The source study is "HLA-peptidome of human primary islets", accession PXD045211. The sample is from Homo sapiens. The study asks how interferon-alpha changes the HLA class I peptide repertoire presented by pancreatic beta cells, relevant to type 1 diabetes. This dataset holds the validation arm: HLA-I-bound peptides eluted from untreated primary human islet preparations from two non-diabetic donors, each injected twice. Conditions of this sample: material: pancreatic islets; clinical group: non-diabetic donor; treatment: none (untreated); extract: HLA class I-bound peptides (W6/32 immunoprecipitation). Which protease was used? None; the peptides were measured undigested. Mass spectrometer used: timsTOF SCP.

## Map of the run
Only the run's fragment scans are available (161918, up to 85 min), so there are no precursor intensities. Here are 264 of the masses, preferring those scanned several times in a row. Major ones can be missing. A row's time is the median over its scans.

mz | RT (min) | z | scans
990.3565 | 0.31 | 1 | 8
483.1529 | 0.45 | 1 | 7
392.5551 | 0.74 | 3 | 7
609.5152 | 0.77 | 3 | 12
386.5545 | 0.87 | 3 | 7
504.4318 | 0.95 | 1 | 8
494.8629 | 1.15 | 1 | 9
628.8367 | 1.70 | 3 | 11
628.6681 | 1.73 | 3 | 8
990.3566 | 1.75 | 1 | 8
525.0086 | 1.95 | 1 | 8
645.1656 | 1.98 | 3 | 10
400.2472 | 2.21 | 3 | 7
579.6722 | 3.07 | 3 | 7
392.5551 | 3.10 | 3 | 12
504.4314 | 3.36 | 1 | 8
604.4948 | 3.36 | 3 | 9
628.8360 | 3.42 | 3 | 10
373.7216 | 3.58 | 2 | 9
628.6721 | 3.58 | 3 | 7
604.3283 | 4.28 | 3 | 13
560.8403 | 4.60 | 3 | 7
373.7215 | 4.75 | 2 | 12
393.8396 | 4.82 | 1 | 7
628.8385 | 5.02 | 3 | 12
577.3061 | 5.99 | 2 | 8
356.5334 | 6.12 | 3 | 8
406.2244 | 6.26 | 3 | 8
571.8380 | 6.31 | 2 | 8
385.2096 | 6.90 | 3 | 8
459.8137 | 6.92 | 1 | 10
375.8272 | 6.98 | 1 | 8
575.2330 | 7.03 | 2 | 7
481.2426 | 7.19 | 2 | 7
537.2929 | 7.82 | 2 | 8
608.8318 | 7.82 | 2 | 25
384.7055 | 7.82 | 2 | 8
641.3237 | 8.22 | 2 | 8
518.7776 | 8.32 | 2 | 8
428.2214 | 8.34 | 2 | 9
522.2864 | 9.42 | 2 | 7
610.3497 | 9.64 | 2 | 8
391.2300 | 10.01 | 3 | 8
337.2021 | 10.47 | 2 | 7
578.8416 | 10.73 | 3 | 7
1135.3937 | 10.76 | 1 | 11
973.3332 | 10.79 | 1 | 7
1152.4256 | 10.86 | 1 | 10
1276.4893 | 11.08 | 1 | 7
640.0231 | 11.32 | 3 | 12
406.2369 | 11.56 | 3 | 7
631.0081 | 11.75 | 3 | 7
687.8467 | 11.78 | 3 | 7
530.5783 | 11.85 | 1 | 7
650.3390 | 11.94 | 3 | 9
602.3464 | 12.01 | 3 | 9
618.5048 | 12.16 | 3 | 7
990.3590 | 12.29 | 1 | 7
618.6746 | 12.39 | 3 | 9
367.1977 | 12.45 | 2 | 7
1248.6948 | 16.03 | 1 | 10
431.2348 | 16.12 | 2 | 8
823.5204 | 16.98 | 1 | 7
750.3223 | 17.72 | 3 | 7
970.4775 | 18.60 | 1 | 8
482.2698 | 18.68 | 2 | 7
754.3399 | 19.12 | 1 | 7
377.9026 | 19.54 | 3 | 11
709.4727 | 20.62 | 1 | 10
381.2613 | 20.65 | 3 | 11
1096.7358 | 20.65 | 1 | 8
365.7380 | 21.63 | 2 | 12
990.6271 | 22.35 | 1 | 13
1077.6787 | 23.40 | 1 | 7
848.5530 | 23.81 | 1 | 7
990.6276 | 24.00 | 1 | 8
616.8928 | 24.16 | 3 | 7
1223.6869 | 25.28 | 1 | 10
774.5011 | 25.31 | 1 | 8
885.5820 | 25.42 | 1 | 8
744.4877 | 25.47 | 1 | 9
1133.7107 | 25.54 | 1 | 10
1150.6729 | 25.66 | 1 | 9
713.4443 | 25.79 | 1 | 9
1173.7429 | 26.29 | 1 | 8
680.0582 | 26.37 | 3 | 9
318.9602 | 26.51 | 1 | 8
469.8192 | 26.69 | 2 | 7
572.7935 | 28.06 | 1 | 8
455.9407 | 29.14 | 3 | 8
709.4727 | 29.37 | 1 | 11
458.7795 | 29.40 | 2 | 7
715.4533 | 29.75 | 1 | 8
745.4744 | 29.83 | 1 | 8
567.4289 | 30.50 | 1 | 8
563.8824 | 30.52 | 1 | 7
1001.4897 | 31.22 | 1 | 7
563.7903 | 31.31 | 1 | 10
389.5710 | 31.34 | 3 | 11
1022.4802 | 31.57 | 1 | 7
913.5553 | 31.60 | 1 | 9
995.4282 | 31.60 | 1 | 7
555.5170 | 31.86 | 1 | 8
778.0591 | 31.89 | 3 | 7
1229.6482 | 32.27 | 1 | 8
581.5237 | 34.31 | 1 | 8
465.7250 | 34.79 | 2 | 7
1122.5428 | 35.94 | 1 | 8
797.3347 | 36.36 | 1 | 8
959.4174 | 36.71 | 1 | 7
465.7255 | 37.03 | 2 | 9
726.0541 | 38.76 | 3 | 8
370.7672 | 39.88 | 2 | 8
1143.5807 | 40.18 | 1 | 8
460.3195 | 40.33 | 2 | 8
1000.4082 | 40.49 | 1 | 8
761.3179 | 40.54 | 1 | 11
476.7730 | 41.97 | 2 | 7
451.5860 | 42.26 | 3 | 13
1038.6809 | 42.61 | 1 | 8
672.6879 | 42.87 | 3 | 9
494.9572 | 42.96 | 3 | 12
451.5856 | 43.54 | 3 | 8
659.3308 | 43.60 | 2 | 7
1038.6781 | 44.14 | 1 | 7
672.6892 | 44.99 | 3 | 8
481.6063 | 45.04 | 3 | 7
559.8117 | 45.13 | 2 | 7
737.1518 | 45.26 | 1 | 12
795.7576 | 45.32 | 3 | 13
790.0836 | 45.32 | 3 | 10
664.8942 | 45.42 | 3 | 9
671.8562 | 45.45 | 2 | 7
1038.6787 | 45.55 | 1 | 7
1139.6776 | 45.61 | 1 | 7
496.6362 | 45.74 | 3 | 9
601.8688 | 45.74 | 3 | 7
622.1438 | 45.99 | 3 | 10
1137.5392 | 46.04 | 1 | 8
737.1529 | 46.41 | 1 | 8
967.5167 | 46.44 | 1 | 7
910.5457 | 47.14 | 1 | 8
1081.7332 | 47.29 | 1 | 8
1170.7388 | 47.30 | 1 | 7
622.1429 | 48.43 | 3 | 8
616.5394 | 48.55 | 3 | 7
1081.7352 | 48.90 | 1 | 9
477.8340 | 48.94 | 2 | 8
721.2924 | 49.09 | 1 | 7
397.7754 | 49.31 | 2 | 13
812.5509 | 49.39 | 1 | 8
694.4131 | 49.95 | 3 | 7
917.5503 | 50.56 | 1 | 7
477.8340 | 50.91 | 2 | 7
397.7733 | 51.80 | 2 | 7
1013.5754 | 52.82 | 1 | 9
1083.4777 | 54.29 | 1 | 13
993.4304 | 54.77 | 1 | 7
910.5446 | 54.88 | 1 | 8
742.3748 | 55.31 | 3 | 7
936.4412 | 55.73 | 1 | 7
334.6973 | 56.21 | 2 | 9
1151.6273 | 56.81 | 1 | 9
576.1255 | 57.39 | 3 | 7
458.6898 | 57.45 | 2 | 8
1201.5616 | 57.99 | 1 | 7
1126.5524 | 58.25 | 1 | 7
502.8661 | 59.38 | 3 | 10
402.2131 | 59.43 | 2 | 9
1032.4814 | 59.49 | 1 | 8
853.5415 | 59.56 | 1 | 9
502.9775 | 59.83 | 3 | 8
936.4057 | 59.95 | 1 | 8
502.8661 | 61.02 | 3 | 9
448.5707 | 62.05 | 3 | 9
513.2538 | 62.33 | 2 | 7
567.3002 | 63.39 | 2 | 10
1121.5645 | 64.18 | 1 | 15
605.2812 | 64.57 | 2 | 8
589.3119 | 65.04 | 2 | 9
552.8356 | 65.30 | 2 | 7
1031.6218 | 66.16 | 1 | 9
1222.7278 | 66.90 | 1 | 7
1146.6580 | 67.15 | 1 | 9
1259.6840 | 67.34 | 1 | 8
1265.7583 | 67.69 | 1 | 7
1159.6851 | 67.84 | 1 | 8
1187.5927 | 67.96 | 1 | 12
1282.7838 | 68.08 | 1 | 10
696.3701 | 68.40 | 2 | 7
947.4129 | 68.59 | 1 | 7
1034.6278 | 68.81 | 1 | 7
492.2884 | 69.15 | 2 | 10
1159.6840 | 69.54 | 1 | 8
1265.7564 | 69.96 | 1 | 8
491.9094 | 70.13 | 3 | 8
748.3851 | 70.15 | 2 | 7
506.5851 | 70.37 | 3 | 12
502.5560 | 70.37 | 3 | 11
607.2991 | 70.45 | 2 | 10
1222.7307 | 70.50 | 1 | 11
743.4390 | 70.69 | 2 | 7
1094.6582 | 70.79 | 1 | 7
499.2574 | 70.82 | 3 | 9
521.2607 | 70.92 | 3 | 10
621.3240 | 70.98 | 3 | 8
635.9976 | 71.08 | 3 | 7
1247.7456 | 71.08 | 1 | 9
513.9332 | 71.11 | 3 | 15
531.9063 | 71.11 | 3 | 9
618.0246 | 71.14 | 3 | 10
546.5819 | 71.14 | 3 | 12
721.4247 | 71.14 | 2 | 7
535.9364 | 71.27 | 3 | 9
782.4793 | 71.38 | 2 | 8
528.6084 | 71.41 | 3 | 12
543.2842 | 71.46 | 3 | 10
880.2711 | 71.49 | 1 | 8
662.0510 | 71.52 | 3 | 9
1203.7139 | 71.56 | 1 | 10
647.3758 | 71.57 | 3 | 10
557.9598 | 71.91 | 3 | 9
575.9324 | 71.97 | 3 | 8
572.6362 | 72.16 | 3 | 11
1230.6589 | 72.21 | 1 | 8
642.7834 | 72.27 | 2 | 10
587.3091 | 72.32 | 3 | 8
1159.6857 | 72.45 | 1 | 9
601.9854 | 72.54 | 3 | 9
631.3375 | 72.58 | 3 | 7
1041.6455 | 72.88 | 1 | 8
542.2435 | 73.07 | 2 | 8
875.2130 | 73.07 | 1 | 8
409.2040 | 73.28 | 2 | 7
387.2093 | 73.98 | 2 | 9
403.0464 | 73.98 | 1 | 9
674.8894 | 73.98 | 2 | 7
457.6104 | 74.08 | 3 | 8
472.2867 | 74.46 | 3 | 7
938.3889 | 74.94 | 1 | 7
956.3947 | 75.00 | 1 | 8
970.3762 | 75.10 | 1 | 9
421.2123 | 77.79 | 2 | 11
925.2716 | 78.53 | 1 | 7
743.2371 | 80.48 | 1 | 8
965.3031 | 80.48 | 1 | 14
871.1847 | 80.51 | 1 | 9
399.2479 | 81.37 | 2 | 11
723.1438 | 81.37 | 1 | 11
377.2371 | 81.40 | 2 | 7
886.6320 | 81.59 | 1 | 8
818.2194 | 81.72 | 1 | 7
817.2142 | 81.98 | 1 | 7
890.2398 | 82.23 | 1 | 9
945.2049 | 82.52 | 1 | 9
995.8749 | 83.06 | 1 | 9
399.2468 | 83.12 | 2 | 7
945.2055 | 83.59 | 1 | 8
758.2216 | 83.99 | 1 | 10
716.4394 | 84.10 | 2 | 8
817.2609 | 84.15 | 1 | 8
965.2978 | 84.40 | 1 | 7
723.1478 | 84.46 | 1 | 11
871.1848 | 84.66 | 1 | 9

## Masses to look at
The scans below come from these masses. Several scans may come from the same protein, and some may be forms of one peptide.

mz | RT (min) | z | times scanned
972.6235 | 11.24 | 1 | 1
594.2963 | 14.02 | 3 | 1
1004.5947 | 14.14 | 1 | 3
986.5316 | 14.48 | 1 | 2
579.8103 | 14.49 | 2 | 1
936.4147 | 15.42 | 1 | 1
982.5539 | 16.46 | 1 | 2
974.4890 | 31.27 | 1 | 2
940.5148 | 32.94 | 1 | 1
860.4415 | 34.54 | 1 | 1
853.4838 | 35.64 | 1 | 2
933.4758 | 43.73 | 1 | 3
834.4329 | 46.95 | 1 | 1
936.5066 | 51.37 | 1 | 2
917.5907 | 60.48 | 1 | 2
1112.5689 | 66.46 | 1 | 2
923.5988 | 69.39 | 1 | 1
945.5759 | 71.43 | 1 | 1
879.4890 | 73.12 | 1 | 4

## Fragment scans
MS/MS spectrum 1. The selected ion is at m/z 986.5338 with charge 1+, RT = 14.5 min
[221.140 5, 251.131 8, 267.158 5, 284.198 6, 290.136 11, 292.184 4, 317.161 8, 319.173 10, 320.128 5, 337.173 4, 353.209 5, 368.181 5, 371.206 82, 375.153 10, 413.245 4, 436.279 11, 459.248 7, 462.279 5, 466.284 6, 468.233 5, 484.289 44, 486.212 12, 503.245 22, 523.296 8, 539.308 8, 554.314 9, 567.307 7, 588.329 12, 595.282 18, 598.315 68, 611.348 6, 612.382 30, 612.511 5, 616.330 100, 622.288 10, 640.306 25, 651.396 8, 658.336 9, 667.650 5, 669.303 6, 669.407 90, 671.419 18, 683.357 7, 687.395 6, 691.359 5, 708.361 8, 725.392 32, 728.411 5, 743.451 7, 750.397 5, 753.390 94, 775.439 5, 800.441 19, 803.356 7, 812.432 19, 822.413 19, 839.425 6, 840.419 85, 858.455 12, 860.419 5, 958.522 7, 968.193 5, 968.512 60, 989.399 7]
Assignment: WMGKIHSK
Probability correct: 99%
Also possible: none
What each peak is:
a2	290.136
MGK internal	317.161
y3	371.206
b3	375.153
y4-H2O	466.284
y4	484.289
b4-NH3	486.212
b4	503.245
a5	588.329
b5-H2O	598.315
y5	612.382
b5	616.330
y6-H2O	651.396
y6	669.407
a6	725.392
b6	753.390
y7	800.441
a7	812.432
b7-H2O	822.413
b7	840.419
prec-H2O	968.512

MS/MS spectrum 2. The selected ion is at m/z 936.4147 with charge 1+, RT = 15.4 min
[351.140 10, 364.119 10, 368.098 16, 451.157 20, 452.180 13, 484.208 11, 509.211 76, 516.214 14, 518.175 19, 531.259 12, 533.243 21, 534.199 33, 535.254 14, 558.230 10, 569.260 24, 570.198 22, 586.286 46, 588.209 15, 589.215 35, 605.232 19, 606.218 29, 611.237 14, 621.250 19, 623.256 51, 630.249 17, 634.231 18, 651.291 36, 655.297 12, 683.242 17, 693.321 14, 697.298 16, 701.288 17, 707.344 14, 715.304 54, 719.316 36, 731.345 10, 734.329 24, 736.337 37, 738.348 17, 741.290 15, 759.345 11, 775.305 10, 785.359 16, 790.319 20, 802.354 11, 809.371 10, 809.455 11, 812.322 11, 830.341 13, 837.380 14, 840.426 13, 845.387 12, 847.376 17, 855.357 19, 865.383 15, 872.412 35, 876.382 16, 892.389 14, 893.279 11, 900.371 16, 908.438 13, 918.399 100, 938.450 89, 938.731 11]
Assignment: AEINGTM[Oxidation]NA
Probability correct: 99%
Also possible: none
What each peak is:
y3	351.140
y4	452.180
y5	509.211
b6-NH3	569.260
b6	586.286
y6-H2O	605.232
y6-NH3	606.218
y6	623.256
b7-H2O	715.304
y7-NH3	719.316
y7	736.337
b8-NH3	830.341
b8	847.376
y8	865.383
prec-CH4SO	872.412
prec-H2O	918.399

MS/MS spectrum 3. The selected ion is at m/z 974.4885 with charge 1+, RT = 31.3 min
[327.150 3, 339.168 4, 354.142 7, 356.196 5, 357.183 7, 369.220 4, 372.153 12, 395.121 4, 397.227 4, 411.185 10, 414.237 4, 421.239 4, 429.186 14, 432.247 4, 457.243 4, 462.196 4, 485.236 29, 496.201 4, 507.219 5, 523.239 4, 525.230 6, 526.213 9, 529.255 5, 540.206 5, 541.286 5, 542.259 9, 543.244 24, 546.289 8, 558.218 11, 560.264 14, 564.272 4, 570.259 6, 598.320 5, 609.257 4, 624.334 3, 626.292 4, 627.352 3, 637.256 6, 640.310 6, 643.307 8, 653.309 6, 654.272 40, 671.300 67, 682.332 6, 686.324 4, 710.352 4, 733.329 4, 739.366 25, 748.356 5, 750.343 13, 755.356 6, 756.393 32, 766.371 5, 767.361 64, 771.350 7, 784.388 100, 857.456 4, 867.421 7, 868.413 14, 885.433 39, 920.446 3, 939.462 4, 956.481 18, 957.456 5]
Assignment: GEIENQITA
Probability correct: 99%
Also possible: none
What each peak is:
IEN-H2O internal	339.168
ENQ-H2O internal	354.142
NQI internal	356.196
IEN internal	357.183
ENQ internal	372.153
b4-H2O	411.185
y4-H2O	414.237
y4	432.247
NQIT internal	457.243
IENQ internal	485.236
b5-H2O	525.230
b5-NH3	526.213
y5-NH3	529.255
b5	543.244
y5	546.289
a6	643.307
b6-NH3	654.272
b6	671.300
a7	756.393
b7-H2O	766.371
b7-NH3	767.361
b7	784.388
b8-H2O	867.421
b8-NH3	868.413
b8	885.433
prec-H2O	956.481
prec-NH3	957.456

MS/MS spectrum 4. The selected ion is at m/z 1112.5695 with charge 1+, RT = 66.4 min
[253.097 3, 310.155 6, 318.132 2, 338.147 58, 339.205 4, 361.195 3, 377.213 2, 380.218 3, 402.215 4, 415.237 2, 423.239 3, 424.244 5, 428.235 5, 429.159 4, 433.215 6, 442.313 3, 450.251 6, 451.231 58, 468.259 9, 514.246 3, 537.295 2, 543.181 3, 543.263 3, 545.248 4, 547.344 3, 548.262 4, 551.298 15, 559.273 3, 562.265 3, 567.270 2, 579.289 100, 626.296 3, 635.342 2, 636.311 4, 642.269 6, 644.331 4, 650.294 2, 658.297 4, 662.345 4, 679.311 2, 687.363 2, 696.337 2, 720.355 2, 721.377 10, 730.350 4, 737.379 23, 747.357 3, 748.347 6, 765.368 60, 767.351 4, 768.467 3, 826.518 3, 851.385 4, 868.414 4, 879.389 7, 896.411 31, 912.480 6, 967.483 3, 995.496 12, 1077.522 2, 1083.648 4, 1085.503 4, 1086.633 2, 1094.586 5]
Assignment: [Acetyl]-SAHLQWMVV
Probability correct: 99%
Also possible: none
What each peak is:
a3	310.155
WM internal	318.132
b3	338.147
a4	423.239
LQW internal	428.235
b4-H2O	433.215
AHLQ internal	450.251
b4	451.231
QWMV internal	545.248
a5	551.298
LQWM internal	559.273
b5-NH3	562.265
b5	579.289
a6	737.379
b6-H2O	747.357
b6-NH3	748.347
b6	765.368
a7	868.414
b7-NH3	879.389
b7	896.411
y7	912.480

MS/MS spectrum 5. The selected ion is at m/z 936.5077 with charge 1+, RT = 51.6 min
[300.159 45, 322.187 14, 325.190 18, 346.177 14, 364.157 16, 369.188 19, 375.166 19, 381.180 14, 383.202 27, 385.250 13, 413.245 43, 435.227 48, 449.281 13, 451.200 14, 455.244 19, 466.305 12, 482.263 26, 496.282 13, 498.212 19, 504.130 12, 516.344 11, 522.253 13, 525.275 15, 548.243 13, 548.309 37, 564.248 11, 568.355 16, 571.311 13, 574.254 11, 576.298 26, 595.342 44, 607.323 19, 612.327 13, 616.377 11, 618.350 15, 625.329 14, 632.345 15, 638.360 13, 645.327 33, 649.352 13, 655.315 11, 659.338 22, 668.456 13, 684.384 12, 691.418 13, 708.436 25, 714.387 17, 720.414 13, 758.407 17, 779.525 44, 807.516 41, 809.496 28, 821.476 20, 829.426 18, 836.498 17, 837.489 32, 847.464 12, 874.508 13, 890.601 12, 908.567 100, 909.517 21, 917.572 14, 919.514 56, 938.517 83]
Assignment: AEVLYSLAA
Probability correct: 90%
Also possible: none
What each peak is:
b3	300.159
a4	385.250
b4	413.245
a5	548.309
b5	576.298
b6-H2O	645.327
b7-H2O	758.407
b8-H2O	829.426
b8	847.464

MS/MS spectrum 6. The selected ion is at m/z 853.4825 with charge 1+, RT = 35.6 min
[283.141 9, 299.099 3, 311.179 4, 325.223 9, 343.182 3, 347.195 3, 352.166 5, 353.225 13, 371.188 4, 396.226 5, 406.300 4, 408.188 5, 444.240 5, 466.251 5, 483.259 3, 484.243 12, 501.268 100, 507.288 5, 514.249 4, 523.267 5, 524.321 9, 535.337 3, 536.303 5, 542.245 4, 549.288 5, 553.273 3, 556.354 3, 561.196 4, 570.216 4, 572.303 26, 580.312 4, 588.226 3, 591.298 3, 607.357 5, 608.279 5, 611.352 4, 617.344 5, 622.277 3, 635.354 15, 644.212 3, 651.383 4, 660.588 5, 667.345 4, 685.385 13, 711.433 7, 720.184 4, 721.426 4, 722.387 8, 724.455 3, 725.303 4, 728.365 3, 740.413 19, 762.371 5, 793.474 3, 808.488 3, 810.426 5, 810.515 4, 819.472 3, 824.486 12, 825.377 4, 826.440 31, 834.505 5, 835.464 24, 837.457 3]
Assignment: LPAAPGQSI
Probability correct: 80%
Also possible: APALPGQVT 15%
The fragments do not clearly separate these candidates.
What each peak is for the leading candidate:
PGQ internal	283.141
a4	325.223
y3	347.195
b4	353.225
y5-H2O	483.259
y5-NH3	484.243
y5	501.268
b6	507.288
y6	572.303
a7	607.357
b7-H2O	617.344
b7	635.354
b8	722.387
y8	740.413
prec-H2O	835.464

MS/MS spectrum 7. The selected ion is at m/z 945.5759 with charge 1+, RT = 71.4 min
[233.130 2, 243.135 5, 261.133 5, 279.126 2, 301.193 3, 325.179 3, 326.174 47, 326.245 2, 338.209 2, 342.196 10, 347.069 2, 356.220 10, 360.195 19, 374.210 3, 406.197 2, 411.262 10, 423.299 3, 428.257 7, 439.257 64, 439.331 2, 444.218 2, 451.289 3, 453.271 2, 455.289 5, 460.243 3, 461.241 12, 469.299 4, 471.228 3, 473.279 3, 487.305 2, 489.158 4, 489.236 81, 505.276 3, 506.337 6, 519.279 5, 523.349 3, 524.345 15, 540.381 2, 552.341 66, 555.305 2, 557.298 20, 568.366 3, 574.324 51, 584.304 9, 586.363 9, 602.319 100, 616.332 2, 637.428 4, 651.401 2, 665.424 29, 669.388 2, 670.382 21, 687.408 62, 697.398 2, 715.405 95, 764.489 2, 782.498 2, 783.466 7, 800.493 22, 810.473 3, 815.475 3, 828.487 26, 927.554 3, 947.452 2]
Assignment: YPVELLLV
Probability correct: 99%
Also possible: none
What each peak is:
a2	233.130
EL internal	243.135
PVE internal	326.174
y3-H2O	326.245
ELL-H2O internal	338.209
ELL internal	356.220
b3	360.195
PVEL internal	439.257
y4-H2O	439.331
VELL internal	455.289
a4	461.241
ELLL internal	469.299
b4-H2O	471.228
b4	489.236
PVELL internal	552.341
y5-H2O	568.366
a5	574.324
b5-H2O	584.304
b5	602.319
PVELLL internal	665.424
a6	687.408
b6-H2O	697.398
b6	715.405
y7-H2O	764.489
y7	782.498
a7	800.493
b7-H2O	810.473
b7	828.487
prec-H2O	927.554

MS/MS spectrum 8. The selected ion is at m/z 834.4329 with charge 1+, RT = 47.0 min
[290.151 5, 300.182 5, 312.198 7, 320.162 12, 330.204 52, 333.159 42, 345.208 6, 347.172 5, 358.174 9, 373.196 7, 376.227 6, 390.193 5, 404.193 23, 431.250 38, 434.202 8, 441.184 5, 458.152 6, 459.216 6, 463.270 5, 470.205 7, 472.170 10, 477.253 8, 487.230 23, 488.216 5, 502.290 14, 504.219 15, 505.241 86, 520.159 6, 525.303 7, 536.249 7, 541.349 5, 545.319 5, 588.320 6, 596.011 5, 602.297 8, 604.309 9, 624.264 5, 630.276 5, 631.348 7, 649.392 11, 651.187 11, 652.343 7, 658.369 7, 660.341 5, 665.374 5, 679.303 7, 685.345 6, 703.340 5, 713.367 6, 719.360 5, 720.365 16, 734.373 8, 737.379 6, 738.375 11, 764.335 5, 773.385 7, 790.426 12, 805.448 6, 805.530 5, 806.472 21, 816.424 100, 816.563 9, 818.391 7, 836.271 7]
Assignment: NAFATPTI
Probability correct: 95%
Also possible: none
What each peak is:
AFA internal	290.151
FAT internal	320.162
y3	330.204
b3	333.159
b4	404.193
y4	431.250
a5	477.253
b5-H2O	487.230
b5-NH3	488.216
y5	502.290
b5	505.241
b6	602.297
y6-H2O	631.348
b7-H2O	685.345
b7	703.340
prec-H2O	816.424

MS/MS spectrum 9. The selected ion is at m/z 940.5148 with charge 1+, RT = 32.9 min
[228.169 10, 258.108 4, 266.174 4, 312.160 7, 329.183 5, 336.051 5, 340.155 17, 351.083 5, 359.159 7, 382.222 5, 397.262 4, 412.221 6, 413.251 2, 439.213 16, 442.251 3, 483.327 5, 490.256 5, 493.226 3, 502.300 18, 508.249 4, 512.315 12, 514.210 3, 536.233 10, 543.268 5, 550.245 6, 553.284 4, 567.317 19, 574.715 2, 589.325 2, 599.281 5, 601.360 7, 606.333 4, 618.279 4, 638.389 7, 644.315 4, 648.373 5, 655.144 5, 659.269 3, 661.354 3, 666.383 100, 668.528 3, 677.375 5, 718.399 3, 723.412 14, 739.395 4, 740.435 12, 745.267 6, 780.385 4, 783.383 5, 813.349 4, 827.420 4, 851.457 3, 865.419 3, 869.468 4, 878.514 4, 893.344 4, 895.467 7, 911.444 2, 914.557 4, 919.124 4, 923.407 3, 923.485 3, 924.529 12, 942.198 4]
Assignment: [Gln->pyro-Glu]-QEVVKVGQA
Probability correct: 99%
Also possible: none
What each peak is:
VK internal	228.169
a3	312.160
b3	340.155
KVGQ internal	413.251
b4	439.213
y5	502.300
b5	567.317
y6	601.360
a6	638.389
b6-H2O	648.373
b6	666.383
b7	723.412
b8	851.457
prec-NH3	923.485

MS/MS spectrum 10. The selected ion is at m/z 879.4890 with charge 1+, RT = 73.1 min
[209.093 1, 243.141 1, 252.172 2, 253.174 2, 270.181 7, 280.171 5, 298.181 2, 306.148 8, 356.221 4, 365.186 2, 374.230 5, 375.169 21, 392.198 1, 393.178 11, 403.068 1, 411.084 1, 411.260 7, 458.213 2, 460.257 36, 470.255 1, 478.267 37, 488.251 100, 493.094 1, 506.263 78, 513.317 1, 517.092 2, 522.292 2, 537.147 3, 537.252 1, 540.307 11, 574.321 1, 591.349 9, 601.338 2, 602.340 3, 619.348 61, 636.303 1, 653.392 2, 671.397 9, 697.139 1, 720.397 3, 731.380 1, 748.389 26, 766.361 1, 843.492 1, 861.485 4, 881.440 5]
Assignment: [Gln->pyro-Glu]-QPPSILEI
Probability correct: 99%
Also possible: none
What each peak is:
b2	209.093
PSI-H2O internal	280.171
PSI internal	298.181
b3	306.148
y3-H2O	356.221
a4	365.186
y3	374.230
b4-H2O	375.169
b4	393.178
PSIL internal	411.260
a5	478.267
b5-H2O	488.251
b5	506.263
PSILE internal	540.307
a6	591.349
b6-H2O	601.338
b6	619.348
y6-H2O	653.392
y6	671.397
a7	720.397
b7	748.389

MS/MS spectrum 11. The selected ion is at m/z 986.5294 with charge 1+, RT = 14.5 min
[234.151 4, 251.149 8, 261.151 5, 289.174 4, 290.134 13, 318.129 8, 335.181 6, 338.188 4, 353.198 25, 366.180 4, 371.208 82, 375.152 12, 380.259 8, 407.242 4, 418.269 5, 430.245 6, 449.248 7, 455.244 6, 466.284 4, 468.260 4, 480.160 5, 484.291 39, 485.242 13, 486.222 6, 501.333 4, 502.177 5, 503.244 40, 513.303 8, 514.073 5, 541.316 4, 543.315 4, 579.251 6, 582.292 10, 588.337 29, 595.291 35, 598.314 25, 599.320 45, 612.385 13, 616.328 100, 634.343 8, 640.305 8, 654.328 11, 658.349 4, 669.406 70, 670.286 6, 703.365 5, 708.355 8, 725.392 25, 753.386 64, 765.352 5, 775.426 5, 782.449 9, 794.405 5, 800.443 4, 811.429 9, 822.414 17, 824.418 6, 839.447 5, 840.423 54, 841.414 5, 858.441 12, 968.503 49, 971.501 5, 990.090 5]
Same precursor as scan 1 and at about the same time. Shared peaks include scan 1's b5, b6, b7, y3, y4, y5, y6 and y7.
Assignment: WMGKIHSK
Probability correct: 99%
Also possible: none
What each peak is:
y2	234.151
IH internal	251.149
a2	290.134
b2	318.129
IHS internal	338.188
y3-H2O	353.198
y3	371.208
b3	375.152
MGKI internal	430.245
y4-H2O	466.284
y4	484.291
b4-H2O	485.242
b4-NH3	486.222
b4	503.244
a5	588.337
b5-H2O	598.314
y5	612.385
b5	616.328
y6	669.406
a6	725.392
b6	753.386
y7-H2O	782.449
y7	800.443
b7-H2O	822.414
b7	840.423
b7 isotope	841.414
prec-H2O	968.503

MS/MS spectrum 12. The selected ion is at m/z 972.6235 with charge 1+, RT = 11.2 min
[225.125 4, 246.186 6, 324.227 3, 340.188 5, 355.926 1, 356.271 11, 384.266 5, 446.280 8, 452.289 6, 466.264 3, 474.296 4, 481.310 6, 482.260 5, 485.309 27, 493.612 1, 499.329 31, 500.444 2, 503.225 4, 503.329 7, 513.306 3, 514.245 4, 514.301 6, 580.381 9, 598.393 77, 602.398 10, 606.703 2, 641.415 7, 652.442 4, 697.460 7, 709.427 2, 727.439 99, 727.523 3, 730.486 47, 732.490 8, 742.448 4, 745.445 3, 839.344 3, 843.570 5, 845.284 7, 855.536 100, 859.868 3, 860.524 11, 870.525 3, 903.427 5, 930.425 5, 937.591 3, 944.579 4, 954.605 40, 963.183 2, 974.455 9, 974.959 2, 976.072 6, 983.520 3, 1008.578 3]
Assignment: LEKKVEKV
Probability correct: 99%
Also possible: none
What each peak is:
y2	246.186
KKV internal	356.271
y4	474.296
b4-H2O	481.310
EKKV internal	485.309
b4	499.329
b5-H2O	580.381
b5	598.393
y5	602.398
b6-H2O	709.427
b6	727.439
y6	730.486
b7	855.536
prec-H2O	954.605

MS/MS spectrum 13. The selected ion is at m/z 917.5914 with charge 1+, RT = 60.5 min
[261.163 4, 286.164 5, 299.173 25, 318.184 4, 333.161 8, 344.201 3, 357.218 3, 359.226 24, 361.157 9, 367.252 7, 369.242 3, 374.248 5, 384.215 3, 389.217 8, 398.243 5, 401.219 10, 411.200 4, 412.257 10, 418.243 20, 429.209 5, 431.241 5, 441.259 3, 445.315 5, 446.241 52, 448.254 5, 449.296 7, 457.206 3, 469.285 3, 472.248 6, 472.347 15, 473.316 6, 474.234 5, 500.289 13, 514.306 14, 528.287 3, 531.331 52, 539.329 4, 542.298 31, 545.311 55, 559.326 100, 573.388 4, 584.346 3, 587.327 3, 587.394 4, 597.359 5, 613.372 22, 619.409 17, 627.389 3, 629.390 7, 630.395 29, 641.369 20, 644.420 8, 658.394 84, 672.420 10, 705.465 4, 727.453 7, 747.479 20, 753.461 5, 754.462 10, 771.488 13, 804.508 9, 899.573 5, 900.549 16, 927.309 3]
Assignment: LGQFLVLK
Probability correct: 99%
Also possible: none
What each peak is:
FL internal	261.163
b3	299.173
GQF internal	333.161
QFL internal	389.217
a4	418.243
b4-NH3	429.209
b4	446.241
y4	472.347
FLVL internal	473.316
a5	531.331
b5-NH3	542.298
b5	559.326
a6	630.395
b6-NH3	641.369
b6	658.394
y6	747.479
b7-H2O	753.461
b7-NH3	754.462
b7	771.488
y7	804.508
prec-H2O	899.573
prec-NH3	900.549

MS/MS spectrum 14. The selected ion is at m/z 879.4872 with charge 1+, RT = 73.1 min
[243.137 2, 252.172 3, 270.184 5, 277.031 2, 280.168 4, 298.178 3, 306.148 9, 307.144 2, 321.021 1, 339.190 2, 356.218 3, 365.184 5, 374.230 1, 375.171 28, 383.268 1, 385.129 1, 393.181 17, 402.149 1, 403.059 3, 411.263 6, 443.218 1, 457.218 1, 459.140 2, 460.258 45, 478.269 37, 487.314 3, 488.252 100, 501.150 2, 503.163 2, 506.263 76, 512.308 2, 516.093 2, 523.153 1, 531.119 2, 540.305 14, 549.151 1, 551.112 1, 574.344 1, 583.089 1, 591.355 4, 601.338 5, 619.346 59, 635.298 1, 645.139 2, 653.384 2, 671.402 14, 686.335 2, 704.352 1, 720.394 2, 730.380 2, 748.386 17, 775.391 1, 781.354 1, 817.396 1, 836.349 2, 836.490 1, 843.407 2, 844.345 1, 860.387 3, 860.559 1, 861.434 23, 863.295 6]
Same precursor as scan 10 and at about the same time. Recurring here: scan 10's b3, b4, b5, b6, b7, y3 and y6.
Assignment: [Gln->pyro-Glu]-QPPSILEI
Probability correct: 99%
Also possible: none
What each peak is:
y2-H2O	243.137
PSI-H2O internal	280.168
PSI internal	298.178
b3	306.148
y3-H2O	356.218
a4	365.184
y3	374.230
b4-H2O	375.171
b4	393.181
PSIL internal	411.263
a5	478.269
y4	487.314
b5-H2O	488.252
b5	506.263
PSILE internal	540.305
y5	574.344
a6	591.355
b6-H2O	601.338
b6	619.346
y6-H2O	653.384
y6	671.402
a7	720.394
b7-H2O	730.380
b7	748.386

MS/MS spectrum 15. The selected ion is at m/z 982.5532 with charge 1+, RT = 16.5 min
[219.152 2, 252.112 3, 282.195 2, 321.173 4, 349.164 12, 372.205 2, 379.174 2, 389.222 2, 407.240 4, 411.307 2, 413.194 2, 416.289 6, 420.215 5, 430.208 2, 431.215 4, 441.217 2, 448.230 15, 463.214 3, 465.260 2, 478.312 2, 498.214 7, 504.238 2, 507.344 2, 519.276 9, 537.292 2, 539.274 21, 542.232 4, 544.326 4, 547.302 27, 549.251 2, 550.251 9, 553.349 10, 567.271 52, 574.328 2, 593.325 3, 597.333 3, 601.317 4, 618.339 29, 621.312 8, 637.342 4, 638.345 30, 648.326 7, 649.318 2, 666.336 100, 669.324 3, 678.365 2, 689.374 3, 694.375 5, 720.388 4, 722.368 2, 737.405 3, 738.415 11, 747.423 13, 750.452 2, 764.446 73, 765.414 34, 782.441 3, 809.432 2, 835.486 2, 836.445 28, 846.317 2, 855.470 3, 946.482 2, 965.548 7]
Assignment: FAPNHVVAK
Probability correct: 99%
Also possible: none
What each peak is:
NH internal	252.112
PNH internal	349.164
HVVA internal	407.240
y4	416.289
b4	430.208
PNHV internal	448.230
a5	539.274
PNHVV internal	547.302
b5-NH3	550.251
y5	553.349
b5	567.271
PNHVVA internal	618.339
a6	638.345
b6-H2O	648.326
b6-NH3	649.318
b6	666.336
a7	737.405
y7	764.446
b7	765.414
y8	835.486
b8	836.445

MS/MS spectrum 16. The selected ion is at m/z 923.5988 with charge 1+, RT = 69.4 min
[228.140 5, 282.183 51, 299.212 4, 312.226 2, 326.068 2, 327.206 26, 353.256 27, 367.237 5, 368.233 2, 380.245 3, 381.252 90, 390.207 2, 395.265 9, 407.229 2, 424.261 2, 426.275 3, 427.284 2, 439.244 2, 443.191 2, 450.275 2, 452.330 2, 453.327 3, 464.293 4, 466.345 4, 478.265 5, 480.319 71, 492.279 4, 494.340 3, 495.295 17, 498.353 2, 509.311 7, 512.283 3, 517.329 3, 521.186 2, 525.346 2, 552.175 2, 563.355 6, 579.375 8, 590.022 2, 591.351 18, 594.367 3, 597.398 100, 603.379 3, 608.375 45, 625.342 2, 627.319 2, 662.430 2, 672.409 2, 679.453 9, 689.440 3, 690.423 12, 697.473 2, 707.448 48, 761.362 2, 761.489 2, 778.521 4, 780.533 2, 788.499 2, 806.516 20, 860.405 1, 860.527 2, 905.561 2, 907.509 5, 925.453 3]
Assignment: NLVPALVVV
Probability correct: 99%
Also possible: none
What each peak is:
b2	228.140
PAL internal	282.183
a3	299.212
LVV internal	312.226
b3	327.206
LVPA internal	381.252
b4-NH3	407.229
b4	424.261
b5-NH3	478.265
PALVV internal	480.319
b5	495.295
b6-NH3	591.351
y6	597.398
b6	608.375
a7	679.453
b7-H2O	689.440
b7-NH3	690.423
b7	707.448
a8	778.521
b8-H2O	788.499
b8	806.516

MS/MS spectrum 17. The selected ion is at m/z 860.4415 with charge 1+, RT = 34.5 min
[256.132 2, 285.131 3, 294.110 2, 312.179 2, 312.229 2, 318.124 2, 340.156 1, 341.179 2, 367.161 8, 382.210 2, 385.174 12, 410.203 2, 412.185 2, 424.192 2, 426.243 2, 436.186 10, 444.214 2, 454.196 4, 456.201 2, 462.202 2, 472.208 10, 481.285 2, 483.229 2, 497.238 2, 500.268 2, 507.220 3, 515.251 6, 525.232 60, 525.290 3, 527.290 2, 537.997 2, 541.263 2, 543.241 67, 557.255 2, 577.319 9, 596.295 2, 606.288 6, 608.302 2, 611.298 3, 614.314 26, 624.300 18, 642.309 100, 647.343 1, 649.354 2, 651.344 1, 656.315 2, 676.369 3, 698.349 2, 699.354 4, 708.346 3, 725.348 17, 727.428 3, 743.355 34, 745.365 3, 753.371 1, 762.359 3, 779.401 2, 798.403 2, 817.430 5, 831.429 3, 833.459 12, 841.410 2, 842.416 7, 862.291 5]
Assignment: DPATSAVTV
Probability correct: 98%
Also possible: none
What each peak is:
a3	256.132
b4-H2O	367.161
b4	385.174
a5	444.214
b5-H2O	454.196
b5	472.208
a6	515.251
b6-H2O	525.232
PATSAV internal	527.290
b6	543.241
y6	577.319
a7	614.314
b7-H2O	624.300
b7	642.309
b8-H2O	725.348
b8	743.355

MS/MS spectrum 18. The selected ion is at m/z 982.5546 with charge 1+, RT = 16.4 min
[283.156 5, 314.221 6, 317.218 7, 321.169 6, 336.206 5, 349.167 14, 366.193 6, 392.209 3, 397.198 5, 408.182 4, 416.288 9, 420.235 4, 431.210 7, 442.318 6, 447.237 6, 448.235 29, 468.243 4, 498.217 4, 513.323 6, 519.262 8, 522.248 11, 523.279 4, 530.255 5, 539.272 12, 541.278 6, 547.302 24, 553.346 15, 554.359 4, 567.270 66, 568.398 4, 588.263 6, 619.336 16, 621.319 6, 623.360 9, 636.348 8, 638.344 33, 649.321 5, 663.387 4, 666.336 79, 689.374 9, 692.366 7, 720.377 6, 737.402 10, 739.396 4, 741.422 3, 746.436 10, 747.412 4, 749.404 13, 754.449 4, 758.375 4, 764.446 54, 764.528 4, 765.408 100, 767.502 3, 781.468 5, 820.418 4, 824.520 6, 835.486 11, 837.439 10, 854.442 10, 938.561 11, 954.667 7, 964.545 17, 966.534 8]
The same precursor as scan 15 and at about the same time. The peaks in common include that scan's b5, b6, b7, y4, y5, y7 and y8.
Assignment: FAPNHVVAK
Probability correct: 99%
Also possible: none
What each peak is:
y3	317.218
HVV internal	336.206
PNH internal	349.167
y4	416.288
PNHV internal	448.235
a5	539.272
PNHVV internal	547.302
y5	553.346
y5 isotope	554.359
b5	567.270
a6	638.344
b6-NH3	649.321
b6	666.336
a7	737.402
y7	764.446
b7	765.408
y8	835.486
prec-H2O	964.545

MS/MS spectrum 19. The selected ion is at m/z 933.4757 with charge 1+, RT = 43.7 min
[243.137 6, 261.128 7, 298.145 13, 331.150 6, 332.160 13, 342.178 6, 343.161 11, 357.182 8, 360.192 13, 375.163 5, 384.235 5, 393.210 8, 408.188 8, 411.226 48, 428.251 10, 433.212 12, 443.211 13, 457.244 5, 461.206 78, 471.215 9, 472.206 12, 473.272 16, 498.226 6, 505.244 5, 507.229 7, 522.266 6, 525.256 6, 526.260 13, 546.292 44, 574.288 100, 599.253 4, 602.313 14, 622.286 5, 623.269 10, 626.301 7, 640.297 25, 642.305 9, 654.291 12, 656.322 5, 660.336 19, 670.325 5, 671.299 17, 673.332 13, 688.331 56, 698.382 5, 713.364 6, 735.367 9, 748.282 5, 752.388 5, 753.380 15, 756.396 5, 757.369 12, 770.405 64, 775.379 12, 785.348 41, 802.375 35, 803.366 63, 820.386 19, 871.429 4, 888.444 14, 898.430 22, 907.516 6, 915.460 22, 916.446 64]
Assignment: YPAELNNI
Probability correct: 99%
Also possible: none
What each peak is:
EL internal	243.137
b2	261.128
PAE internal	298.145
b3	332.160
y3-H2O	342.178
ELN internal	357.182
y3	360.192
PAEL internal	411.226
a4	433.212
b4	461.206
ELNN internal	471.215
y4	473.272
a5	546.292
b5	574.288
y5	602.313
y6-NH3	656.322
a6	660.336
b6-H2O	670.325
b6-NH3	671.299
b6	688.331
y7-H2O	752.388
y7-NH3	753.380
y7	770.405
b7-NH3	785.348
b7	802.375
prec-H2O	915.460
prec-NH3	916.446

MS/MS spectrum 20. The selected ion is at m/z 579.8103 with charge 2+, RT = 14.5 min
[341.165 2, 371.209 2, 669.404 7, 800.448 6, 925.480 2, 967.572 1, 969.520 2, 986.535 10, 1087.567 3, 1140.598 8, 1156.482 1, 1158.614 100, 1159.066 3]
Relative to scan 1, the neutral mass is about 172.08 Da heavier. Shared peaks include scan 1's y3, y6 and y7. Shifted by that mass: scan 1's b6 to 925.480 (b8 here).
Assignment: ATWMGKIHSK
Probability correct: 99%
Also possible: none
What each peak is:
b3-H2O	341.165
y3	371.209
y6	669.404
y7	800.448
b8	925.480
y8-NH3	969.520
y8	986.535
y9	1087.567
prec	1158.614

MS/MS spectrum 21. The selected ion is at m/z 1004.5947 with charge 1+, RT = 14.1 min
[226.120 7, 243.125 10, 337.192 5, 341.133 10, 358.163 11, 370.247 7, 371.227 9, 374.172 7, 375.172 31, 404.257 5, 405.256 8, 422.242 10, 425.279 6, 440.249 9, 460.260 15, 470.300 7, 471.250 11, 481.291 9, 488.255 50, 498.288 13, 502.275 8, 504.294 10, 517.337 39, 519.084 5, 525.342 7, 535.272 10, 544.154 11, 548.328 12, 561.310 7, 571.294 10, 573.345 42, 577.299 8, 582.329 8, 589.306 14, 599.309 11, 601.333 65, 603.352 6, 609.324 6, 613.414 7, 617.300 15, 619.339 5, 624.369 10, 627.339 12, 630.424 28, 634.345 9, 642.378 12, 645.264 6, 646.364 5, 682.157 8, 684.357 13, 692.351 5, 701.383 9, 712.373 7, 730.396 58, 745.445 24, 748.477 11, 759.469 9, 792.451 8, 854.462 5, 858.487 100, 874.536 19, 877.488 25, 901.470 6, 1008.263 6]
Assignment: MKDILEKK
Probability correct: 99%
Also possible: none
What each peak is:
LEK internal	371.227
b3	375.172
y3	404.257
a4	460.260
KDIL internal	470.300
DILE internal	471.250
b4	488.255
y4	517.337
a5	573.345
b5	601.333
y5-NH3	613.414
y5	630.424
b6-H2O	712.373
b6	730.396
y6	745.445
b7	858.487

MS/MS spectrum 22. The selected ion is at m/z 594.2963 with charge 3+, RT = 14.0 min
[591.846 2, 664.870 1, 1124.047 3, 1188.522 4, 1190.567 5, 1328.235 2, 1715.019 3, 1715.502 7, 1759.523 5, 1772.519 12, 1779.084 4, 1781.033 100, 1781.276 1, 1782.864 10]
Assignment: no reliable match

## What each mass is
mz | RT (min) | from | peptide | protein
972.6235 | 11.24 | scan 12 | LEKKVEKV | HSP90AA1
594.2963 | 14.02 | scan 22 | unassigned | -
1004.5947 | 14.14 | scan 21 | MKDILEKK | HSP90AA1
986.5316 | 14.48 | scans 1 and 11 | WMGKIHSK | PEPD
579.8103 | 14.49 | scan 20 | ATWMGKIHSK | PEPD
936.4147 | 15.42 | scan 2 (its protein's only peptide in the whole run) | AEINGTM[Oxidation]NA | SEPTIN6 (rests on one peptide)
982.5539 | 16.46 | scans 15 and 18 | FAPNHVVAK | RPL18A
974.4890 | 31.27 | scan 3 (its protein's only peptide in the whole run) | GEIENQITA | ROR1 (rests on one peptide)
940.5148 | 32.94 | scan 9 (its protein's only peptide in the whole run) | [Gln->pyro-Glu]-QEVVKVGQA | CDC5L (rests on one peptide)
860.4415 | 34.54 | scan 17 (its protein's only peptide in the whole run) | DPATSAVTV | KBTBD4 (rests on one peptide)
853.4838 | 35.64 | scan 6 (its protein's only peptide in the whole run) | LPAAPGQSI (uncertain) | METTL13, if the peptide is right (rests on one peptide)
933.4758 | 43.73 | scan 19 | YPAELNNI | AHR
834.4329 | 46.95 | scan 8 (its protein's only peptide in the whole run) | NAFATPTI | SUPT6H (rests on one peptide)
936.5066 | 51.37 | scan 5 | AEVLYSLAA | MAN2A2
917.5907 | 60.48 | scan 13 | LGQFLVLK | BANF1
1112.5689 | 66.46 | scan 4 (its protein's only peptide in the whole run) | [Acetyl]-SAHLQWMVV | RPL28 (rests on one peptide)
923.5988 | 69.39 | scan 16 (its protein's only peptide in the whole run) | NLVPALVVV | TRAPPC11 (rests on one peptide)
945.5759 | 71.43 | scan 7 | YPVELLLV | USP11
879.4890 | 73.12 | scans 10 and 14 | [Gln->pyro-Glu]-QPPSILEI | AHR

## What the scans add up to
- Scans 1, 11 and 20: 2 peptides of Xaa-Pro dipeptidase (PEPD, P12955). These scans cover residues 105-114 of its 493 residues.
- Scans 10, 14 and 19: 2 peptides of Aryl hydrocarbon receptor (AHR, P35869). These scans cover residues 273-280 and 811-818 of its 848 residues.
- Scans 12 and 21: 2 peptides of Heat shock protein HSP 90-alpha (HSP90AA1, P07900). These scans cover residues 575-586 of its 732 residues.